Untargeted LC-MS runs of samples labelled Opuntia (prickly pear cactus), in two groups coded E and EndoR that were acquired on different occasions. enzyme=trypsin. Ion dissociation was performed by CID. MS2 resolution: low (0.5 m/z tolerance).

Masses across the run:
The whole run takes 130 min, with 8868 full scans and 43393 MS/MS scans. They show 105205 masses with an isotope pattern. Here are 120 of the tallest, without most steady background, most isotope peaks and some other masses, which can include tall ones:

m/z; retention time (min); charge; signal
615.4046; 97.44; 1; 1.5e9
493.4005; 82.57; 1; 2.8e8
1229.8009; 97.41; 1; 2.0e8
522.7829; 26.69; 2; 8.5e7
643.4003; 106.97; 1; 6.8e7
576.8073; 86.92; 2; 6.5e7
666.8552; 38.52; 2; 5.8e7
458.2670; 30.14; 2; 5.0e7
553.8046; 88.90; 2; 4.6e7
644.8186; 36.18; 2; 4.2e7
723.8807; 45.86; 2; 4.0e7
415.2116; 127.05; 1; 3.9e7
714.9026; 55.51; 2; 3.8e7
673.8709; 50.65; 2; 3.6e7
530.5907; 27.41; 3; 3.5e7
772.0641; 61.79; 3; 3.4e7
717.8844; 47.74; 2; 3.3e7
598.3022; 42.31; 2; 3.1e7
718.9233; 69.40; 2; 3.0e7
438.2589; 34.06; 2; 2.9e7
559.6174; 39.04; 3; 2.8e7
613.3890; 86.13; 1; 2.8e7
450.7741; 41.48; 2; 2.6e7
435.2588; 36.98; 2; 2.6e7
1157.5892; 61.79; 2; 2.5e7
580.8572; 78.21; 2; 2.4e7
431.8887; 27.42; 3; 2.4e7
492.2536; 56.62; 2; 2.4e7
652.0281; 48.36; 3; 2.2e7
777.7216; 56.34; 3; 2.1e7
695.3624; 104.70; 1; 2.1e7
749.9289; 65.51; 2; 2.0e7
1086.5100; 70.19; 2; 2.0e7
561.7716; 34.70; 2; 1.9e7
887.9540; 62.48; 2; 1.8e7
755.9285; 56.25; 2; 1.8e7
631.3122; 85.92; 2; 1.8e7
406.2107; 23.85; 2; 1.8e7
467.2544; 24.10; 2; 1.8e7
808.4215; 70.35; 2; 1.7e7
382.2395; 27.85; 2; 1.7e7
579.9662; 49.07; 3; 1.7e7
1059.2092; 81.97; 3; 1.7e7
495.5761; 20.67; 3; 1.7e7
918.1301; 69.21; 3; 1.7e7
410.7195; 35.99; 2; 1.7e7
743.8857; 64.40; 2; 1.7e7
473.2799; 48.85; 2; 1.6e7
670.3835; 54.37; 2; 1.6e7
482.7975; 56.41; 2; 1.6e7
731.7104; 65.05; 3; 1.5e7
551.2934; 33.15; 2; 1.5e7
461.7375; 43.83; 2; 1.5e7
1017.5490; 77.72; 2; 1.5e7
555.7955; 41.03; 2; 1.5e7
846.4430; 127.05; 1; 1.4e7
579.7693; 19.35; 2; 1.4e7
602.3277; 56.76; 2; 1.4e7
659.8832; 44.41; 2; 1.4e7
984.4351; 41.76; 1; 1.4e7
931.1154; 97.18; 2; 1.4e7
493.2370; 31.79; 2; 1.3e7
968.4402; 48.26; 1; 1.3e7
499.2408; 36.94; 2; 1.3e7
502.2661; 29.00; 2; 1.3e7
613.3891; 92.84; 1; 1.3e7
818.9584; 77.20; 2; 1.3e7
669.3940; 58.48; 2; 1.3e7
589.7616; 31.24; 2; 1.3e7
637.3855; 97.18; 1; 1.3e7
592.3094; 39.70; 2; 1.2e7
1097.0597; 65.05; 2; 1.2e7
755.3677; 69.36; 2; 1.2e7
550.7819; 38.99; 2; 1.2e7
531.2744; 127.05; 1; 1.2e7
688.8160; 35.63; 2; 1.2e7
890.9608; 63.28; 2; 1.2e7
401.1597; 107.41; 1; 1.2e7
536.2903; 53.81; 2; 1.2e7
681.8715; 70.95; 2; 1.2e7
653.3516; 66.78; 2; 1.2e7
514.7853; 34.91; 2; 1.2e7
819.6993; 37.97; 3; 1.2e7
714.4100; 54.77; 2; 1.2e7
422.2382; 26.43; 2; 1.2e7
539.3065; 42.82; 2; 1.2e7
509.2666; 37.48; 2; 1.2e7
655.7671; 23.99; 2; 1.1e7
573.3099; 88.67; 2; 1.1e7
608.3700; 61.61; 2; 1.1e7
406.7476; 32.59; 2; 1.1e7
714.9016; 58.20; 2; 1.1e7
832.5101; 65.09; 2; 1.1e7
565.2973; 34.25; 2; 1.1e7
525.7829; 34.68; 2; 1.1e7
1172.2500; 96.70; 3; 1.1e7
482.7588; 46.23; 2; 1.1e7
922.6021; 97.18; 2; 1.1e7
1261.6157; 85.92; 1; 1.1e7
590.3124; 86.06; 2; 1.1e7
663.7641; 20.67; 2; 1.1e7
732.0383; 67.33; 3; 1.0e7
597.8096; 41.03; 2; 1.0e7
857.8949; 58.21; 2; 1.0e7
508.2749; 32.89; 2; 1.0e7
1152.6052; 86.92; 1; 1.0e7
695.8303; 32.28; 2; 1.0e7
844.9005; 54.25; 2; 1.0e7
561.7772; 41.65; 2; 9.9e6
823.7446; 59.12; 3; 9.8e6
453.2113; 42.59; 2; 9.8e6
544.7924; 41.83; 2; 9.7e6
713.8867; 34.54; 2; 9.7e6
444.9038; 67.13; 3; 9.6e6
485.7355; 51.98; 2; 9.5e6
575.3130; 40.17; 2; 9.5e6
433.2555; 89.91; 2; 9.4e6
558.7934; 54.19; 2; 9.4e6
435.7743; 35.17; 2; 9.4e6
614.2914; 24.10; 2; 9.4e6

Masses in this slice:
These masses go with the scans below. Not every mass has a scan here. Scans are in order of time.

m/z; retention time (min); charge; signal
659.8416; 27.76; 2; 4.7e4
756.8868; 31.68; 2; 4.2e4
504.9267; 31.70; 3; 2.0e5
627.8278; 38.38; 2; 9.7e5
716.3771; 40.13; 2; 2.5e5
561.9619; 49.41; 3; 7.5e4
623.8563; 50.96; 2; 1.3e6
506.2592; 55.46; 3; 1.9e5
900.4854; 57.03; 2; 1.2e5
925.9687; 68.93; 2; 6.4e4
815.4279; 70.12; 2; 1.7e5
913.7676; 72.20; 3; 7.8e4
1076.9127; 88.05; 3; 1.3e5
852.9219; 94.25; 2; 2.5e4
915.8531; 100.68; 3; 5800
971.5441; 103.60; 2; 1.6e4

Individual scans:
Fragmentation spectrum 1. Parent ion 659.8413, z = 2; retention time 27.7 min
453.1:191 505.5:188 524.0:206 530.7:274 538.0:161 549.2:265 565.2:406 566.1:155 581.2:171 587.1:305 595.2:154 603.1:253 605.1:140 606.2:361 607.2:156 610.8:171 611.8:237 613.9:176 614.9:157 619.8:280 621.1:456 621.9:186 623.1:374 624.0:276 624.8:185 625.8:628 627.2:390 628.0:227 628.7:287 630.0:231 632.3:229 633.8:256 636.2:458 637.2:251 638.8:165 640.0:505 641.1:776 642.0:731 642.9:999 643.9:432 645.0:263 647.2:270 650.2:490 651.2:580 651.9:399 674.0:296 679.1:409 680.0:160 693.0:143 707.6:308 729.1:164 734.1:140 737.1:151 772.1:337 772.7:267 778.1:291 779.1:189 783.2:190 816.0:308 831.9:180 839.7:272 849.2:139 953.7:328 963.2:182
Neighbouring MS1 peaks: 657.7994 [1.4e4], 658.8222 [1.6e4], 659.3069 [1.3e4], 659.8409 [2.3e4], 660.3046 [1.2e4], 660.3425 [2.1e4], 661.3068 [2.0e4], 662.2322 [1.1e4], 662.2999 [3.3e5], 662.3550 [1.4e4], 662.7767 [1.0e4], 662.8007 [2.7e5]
Sequences that fit:
#1 LGGGANAVNPGYTK | 70%
Fragment matches: 565.2 = y5; 679.1 = y6; 778.1 = y7; 849.2 = y8; 963.2 = y9; 640.0 = b8; 453.1 = b6-NH3; 524.0 = b7-NH3; 737.1 = b9-NH3; 566.1 = y5 isotope; 680.0 = y6 isotope; 779.1 = y7 isotope

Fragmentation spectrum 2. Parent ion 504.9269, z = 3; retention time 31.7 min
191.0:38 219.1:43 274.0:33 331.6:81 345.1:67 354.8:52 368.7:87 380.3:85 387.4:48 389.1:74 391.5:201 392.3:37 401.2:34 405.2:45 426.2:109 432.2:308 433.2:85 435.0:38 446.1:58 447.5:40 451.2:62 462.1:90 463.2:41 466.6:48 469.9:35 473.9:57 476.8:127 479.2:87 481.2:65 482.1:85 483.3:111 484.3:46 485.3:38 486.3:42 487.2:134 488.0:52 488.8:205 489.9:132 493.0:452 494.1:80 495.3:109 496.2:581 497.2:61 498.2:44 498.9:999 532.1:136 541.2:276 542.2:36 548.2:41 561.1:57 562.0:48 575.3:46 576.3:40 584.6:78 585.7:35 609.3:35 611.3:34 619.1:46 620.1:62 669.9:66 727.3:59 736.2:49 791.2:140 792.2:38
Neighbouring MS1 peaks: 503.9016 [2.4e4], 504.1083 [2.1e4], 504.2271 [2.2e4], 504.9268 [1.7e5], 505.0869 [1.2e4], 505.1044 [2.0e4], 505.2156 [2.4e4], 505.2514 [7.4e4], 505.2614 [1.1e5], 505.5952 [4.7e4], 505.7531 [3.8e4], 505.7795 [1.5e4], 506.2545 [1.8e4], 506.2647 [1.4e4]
Sequences that fit:
#1 AEHITAIDTESAVR | 99%
Fragment matches: 274.0 = y2; 345.1 = y3; 432.2 = y4; 331.6 = y6++; 451.2 = b4; 368.7 = b7++; 426.2 = b8++; 476.8 = b9++; 541.2 = b10++; 380.3 = y7-H2O++; 532.1 = y10++ or b10-H2O++; 498.9 = p-H2O+++; 433.2 = y4 isotope

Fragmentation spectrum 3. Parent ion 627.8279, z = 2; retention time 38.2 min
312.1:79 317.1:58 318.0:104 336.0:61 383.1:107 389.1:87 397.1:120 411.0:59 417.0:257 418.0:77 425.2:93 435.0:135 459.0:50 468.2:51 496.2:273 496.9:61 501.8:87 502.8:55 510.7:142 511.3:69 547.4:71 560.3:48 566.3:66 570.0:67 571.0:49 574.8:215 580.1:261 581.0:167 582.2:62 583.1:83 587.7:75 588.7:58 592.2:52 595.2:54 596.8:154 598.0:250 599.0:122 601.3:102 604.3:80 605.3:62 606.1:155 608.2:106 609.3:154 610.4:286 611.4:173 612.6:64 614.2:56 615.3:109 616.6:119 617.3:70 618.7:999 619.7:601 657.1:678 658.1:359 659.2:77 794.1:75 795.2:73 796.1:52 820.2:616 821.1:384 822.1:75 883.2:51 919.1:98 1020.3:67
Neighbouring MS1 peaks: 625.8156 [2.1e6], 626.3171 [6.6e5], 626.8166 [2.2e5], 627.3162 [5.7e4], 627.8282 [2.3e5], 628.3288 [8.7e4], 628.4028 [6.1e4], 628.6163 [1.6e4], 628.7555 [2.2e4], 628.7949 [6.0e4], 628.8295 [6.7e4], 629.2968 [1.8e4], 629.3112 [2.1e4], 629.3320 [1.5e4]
Sequences that fit:
#1 YATVYPTGINR | 99%
Fragment matches: 459.0 = y4; 560.3 = y5; 657.1 = y6; 820.2 = y7; 919.1 = y8; 1020.3 = y9; 510.7 = y9++; 336.0 = b3; 435.0 = b4; 598.0 = b5; 318.0 = b3-H2O; 417.0 = b4-H2O; 580.1 = b5-H2O; 618.7 = p-H2O++; 418.0 = b4-H2O isotope; 599.0 = b5 isotope; 658.1 = y6 isotope; 821.1 = y7 isotope

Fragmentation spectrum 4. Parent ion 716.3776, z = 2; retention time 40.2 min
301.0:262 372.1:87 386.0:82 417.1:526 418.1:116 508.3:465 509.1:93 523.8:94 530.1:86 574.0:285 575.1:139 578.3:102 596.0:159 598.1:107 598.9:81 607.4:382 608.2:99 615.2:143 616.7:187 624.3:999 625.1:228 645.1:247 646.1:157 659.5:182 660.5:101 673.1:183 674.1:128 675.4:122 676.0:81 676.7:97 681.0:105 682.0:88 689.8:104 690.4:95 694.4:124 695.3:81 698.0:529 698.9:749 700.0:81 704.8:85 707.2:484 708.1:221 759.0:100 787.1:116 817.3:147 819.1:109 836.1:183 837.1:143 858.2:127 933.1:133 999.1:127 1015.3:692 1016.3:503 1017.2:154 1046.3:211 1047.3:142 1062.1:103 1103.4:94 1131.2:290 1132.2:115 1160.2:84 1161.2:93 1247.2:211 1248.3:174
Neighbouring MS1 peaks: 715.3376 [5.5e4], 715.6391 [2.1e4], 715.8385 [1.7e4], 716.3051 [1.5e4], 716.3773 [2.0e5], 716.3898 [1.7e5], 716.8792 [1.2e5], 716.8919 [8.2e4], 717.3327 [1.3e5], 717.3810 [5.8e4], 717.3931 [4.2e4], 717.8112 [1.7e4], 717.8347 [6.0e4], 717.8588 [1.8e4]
Sequences that fit:
#1 AISGGPIYVSDAPGK | 98%
Fragment matches: 301.0 = y3; 372.1 = y4; 574.0 = y6; 673.1 = y7; 836.1 = y8; 1046.3 = y10; 1103.4 = y11; 1247.2 = y13; 624.3 = y13++; 386.0 = b5; 596.0 = b7; 858.2 = b9; 1131.2 = b12; 819.1 = y8-NH3; 707.2 = p-H2O++; 575.1 = y6 isotope; 1047.3 = y10 isotope; 1132.2 = b12 isotope; 1248.3 = y13 isotope

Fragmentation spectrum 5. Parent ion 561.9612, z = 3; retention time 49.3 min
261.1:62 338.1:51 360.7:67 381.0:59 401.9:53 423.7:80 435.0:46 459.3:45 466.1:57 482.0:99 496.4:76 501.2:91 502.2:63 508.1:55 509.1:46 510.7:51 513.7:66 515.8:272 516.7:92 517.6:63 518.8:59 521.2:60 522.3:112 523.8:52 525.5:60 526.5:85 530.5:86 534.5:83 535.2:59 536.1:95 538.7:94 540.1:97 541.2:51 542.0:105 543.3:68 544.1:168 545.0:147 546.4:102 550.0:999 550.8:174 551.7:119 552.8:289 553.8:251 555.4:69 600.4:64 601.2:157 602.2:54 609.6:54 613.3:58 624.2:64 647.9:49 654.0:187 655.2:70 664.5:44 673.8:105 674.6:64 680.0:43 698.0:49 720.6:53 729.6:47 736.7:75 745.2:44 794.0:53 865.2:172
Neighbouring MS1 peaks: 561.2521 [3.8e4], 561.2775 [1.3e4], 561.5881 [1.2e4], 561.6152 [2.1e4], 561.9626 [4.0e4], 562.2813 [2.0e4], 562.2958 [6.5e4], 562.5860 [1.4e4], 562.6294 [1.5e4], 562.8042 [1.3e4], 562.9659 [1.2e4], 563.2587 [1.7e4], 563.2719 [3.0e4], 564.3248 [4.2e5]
Sequences that fit:
#1 KDQIFIGDISTQYR | 98%
Fragment matches: 338.1 = y2; 600.4 = y10++; 401.9 = b7++; 459.3 = b8++; 515.8 = b9++; 673.8 = b12++

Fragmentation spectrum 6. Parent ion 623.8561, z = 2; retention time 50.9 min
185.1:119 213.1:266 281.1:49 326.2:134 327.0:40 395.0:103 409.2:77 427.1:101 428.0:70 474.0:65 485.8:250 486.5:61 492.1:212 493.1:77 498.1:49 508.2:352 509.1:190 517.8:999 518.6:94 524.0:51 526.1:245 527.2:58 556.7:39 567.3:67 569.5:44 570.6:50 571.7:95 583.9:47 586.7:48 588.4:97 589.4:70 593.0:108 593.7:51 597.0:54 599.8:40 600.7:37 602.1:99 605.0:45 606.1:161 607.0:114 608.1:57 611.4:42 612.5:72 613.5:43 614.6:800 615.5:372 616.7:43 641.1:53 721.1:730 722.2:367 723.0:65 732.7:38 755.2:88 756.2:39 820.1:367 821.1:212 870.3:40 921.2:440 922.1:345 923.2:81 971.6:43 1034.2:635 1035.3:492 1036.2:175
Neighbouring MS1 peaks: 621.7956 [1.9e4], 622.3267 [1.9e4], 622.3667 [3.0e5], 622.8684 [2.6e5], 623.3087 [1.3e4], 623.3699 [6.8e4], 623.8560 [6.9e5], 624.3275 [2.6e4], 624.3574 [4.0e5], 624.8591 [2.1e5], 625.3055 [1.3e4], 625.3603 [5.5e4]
Sequences that fit:
#1 IVLTVDNPTFK | 99%
Fragment matches: 395.0 = y3; 492.1 = y4; 606.1 = y5; 721.1 = y6; 820.1 = y7; 921.2 = y8; 1034.2 = y9; 517.8 = y9++; 567.3 = y10++; 213.1 = b2; 326.2 = b3; 427.1 = b4; 526.1 = b5; 641.1 = b6; 755.2 = b7; 474.0 = y4-H2O; 409.2 = b4-H2O; 508.2 = b5-H2O; 185.1 = a2; 614.6 = p-H2O++; 493.1 = y4 isotope; 527.2 = b5 isotope; 722.2 = y6 isotope; 756.2 = b7 isotope; 821.1 = y7 isotope; 1035.3 = y9 isotope

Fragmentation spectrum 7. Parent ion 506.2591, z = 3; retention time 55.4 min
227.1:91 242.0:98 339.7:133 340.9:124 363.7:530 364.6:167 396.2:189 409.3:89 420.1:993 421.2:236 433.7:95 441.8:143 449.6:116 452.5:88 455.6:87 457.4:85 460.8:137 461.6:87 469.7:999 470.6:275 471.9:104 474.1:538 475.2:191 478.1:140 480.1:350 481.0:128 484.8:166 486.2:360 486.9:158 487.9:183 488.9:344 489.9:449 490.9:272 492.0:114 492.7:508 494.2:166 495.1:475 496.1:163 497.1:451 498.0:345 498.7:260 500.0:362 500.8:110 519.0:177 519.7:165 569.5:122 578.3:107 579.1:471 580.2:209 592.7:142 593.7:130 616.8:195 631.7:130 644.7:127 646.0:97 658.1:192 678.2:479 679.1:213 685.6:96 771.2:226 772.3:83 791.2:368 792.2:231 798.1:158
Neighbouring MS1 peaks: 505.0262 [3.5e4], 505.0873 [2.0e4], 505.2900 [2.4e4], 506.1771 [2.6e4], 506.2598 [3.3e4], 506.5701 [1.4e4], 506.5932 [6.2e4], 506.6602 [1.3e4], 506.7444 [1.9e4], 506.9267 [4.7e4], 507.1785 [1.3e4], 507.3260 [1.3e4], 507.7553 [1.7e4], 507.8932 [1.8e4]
Sequences that fit:
#1 SHQM(ox)PELVVFWK | 99%
Fragment matches: 480.1 = y3; 579.1 = y4; 678.2 = y5; 791.2 = y6; 396.2 = y6++; 500.0 = b4; 363.7 = b6++; 420.1 = b7++; 469.7 = b8++; 519.0 = b9++; 592.7 = b10++; 685.6 = b11++; 460.8 = y7++ or b8-H2O++; 481.0 = y3 isotope; 580.2 = y4 isotope; 679.1 = y5 isotope; 792.2 = y6 isotope

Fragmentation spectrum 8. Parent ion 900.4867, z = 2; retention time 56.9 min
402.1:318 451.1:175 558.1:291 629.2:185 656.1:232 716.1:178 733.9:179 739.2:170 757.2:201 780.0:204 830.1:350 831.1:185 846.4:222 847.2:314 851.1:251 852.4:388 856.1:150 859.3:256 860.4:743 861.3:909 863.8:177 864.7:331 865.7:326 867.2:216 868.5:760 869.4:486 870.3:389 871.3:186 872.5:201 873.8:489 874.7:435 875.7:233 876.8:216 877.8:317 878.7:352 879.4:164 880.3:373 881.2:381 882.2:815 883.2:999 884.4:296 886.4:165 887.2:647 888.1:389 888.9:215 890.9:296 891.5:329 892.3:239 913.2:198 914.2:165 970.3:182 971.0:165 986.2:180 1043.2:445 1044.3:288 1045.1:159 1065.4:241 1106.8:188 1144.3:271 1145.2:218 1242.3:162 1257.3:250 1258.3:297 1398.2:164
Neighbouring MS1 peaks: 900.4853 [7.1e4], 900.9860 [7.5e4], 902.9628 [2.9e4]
Sequences that fit:
#1 NSDLILTGVGNSAGVAGVR | 99%
Fragment matches: 402.1 = y4; 558.1 = y6; 629.2 = y7; 716.1 = y8; 830.1 = y9; 887.2 = y10; 986.2 = y11; 1043.2 = y12; 1144.3 = y13; 1257.3 = y14; 656.1 = b6; 757.2 = b7; 913.2 = b9; 970.3 = b10; 1242.3 = b13; 739.2 = b7-H2O; 891.5 = p-H2O++; 831.1 = y9 isotope; 888.1 = y10 isotope; 1044.3 = y12 isotope; 1145.2 = y13 isotope

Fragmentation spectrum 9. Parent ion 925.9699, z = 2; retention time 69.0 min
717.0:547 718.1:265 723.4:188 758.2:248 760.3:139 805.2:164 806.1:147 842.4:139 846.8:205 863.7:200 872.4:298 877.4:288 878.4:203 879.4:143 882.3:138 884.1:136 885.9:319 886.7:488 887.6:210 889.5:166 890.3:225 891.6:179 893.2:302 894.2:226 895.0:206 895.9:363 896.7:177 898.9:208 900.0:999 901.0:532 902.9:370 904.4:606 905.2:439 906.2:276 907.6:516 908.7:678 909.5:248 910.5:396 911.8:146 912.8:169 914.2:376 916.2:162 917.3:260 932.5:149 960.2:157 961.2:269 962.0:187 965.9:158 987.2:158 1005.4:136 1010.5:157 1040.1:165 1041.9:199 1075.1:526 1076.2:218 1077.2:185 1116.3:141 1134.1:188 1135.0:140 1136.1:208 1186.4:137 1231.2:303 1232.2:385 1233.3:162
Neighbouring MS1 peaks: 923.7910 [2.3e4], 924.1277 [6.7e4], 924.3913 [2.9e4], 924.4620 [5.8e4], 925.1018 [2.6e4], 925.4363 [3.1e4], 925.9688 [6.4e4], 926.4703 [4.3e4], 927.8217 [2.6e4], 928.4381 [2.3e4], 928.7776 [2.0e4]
Sequences that fit:
#1 EYLTLGVDNEPLFQGR | 90%
Fragment matches: 717.0 = y6; 960.2 = y8; 1075.1 = y9; 1231.2 = y11; 1134.1 = b10; 758.2 = b7-H2O; 987.2 = b9-H2O; 1116.3 = b10-H2O; 718.1 = y6 isotope; 1076.2 = y9 isotope; 1135.0 = b10 isotope

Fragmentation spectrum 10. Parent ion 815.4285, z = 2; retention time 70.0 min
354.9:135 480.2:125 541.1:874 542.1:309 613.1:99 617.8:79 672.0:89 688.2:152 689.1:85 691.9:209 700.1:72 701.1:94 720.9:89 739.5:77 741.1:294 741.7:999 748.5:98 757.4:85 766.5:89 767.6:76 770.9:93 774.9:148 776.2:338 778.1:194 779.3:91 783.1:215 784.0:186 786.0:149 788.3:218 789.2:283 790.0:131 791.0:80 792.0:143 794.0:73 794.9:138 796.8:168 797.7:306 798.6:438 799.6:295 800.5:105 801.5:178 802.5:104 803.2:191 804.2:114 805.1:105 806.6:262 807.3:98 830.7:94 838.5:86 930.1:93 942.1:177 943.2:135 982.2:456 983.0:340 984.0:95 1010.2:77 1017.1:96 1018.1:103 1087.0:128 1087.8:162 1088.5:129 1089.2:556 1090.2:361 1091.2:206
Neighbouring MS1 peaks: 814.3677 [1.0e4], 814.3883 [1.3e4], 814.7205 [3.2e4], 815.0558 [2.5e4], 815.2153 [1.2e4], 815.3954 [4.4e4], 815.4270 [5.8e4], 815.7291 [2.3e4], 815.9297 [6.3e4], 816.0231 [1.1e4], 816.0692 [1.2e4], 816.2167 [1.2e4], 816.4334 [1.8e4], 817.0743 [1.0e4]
Sequences that fit:
#1 DVIEGVSEIFPPTAR | 90%
Fragment matches: 541.1 = y5; 688.2 = y6; 930.1 = y8; 613.1 = b6; 700.1 = b7; 942.1 = b9; 1089.2 = b10; 542.1 = y5 isotope; 689.1 = y6 isotope; 943.2 = b9 isotope; 1090.2 = b10 isotope

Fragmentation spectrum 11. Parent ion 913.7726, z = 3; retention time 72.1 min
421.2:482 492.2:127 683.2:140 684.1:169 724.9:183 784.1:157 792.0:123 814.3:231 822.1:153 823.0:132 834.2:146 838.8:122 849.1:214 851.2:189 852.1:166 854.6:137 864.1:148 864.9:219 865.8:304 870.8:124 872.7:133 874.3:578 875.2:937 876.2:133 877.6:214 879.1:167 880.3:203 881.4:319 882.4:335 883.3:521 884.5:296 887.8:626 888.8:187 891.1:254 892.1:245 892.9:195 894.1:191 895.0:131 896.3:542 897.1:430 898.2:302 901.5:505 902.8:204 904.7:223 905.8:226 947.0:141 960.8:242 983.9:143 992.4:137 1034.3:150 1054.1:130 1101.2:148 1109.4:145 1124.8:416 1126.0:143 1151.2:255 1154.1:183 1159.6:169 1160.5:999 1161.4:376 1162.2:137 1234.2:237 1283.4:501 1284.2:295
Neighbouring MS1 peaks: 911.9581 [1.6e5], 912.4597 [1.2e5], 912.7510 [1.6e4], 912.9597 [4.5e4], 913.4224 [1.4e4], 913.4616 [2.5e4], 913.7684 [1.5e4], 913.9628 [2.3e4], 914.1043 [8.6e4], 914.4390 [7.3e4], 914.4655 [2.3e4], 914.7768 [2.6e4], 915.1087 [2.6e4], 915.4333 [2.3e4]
Sequences that fit:
#1 ESTGTISSSESNSVDPVAAAEEVAFVR | 60%
Fragment matches: 421.2 = y3; 492.2 = y4; 881.4 = y17++; 684.1 = b14++; 875.2 = b18++; 1124.8 = b23++; 1160.5 = b24++; 1283.4 = b26++; 865.8 = b18-H2O++; 901.5 = b19-H2O++; 1151.2 = b24-H2O++

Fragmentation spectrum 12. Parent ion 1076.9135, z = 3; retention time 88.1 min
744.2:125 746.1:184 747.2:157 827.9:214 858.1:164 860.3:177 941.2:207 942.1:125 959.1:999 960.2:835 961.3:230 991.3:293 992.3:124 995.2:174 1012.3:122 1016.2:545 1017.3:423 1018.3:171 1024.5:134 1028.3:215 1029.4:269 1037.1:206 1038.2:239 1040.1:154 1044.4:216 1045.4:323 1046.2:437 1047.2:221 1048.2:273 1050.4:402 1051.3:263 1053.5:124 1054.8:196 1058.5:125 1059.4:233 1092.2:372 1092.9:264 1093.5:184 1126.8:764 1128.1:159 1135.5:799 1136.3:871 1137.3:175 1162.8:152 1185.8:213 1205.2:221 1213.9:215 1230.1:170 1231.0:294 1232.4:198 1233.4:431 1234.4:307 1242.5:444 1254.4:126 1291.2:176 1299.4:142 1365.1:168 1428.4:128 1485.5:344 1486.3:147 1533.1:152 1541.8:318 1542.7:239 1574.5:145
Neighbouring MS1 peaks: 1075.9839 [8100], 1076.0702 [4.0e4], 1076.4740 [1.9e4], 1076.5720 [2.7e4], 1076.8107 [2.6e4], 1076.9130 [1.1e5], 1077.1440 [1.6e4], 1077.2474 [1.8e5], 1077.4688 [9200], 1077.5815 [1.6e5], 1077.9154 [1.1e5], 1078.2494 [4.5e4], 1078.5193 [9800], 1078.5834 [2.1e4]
Sequences that fit:
#1 LALYTALGGVSPSAC(cam)LPITIDVGTNNEQLLK | 90%
Fragment matches: 744.2 = y6; 858.1 = y7; 1016.2 = y9; 827.9 = y15++; 1092.2 = y20++; 746.1 = b7; 860.3 = b9; 1046.2 = b11; 1574.5 = b16; 1185.8 = b24++; 1428.4 = b28++; 1485.5 = b29++; 1541.8 = b30++; 1028.3 = b11-H2O; 941.2 = b10-H2O or y8-H2O; 959.1 = y8 or b10; 1135.5 = y21++ or b23++; 1017.3 = y9 isotope; 1047.2 = b11 isotope

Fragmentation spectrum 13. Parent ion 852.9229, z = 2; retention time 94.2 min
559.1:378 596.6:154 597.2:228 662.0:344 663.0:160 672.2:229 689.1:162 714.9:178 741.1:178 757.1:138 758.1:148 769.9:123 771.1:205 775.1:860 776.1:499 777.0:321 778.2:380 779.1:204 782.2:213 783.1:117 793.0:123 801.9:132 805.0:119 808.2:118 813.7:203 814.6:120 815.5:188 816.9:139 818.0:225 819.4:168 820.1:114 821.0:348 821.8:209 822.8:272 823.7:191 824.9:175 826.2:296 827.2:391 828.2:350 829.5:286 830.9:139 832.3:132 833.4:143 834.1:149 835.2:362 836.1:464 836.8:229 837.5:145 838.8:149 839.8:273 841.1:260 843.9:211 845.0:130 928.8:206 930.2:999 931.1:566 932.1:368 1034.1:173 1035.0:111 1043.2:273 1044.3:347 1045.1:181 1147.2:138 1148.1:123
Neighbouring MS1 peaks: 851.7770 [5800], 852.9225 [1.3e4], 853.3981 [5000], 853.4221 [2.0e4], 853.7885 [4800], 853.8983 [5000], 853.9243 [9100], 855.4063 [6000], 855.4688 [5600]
Sequences that fit: no reliable match

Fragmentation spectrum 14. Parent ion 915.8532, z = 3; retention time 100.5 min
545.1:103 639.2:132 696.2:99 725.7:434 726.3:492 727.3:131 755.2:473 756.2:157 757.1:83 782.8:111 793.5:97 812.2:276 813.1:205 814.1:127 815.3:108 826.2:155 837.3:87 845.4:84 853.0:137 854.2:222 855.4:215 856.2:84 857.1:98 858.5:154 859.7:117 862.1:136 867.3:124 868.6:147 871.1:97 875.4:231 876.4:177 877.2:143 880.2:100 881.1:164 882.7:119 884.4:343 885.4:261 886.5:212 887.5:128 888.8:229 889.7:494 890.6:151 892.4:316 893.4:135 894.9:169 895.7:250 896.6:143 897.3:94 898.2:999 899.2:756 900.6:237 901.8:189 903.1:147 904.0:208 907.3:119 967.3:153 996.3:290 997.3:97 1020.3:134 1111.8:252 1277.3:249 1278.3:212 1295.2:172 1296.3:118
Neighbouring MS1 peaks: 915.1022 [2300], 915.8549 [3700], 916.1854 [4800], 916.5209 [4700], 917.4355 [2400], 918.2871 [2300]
Sequences that fit:
#1 SIPALASGEVLGSLPPIFAIGPLC(cam)PLR | 90%
Fragment matches: 545.1 = y4; 755.2 = y6; 812.2 = y7; 996.3 = y9; 726.3 = y13++; 854.2 = y16++; 826.2 = b9; 875.4 = b18++; 967.3 = b20++; 907.3 = b10-H2O or y8-H2O; 756.2 = y6 isotope; 997.3 = y9 isotope

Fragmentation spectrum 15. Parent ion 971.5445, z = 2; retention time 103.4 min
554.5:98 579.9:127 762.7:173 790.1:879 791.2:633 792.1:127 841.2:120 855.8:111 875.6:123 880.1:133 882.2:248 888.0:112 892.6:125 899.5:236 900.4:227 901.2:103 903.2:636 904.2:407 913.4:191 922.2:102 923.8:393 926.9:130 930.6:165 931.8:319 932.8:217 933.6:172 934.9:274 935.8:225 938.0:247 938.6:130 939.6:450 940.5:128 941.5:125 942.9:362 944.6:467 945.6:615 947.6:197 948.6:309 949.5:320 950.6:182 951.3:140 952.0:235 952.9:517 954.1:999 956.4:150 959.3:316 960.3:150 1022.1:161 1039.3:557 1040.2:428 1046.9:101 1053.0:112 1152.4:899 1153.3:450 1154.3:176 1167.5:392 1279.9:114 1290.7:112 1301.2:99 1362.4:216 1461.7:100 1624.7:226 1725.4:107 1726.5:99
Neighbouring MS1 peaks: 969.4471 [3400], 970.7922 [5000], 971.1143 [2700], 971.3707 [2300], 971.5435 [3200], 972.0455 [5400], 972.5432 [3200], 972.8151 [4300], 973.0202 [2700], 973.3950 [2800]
Sequences that fit: unknown

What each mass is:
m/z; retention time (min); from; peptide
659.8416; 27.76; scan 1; LGGGANAVNPGYTK (uncertain)
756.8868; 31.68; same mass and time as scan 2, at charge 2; AEHITAIDTESAVR
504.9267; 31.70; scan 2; AEHITAIDTESAVR
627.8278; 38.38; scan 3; YATVYPTGINR
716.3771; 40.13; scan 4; AISGGPIYVSDAPGK
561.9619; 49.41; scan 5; KDQIFIGDISTQYR
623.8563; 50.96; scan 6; IVLTVDNPTFK
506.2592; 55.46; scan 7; SHQM(ox)PELVVFWK
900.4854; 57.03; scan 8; NSDLILTGVGNSAGVAGVR
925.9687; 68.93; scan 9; EYLTLGVDNEPLFQGR
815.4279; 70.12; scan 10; DVIEGVSEIFPPTAR
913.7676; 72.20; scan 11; ESTGTISSSESNSVDPVAAAEEVAFVR (uncertain)
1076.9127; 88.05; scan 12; LALYTALGGVSPSAC(cam)LPITIDVGTNNEQLLK
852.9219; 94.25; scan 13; unlabelled
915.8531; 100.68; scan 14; SIPALASGEVLGSLPPIFAIGPLC(cam)PLR
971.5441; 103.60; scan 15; unlabelled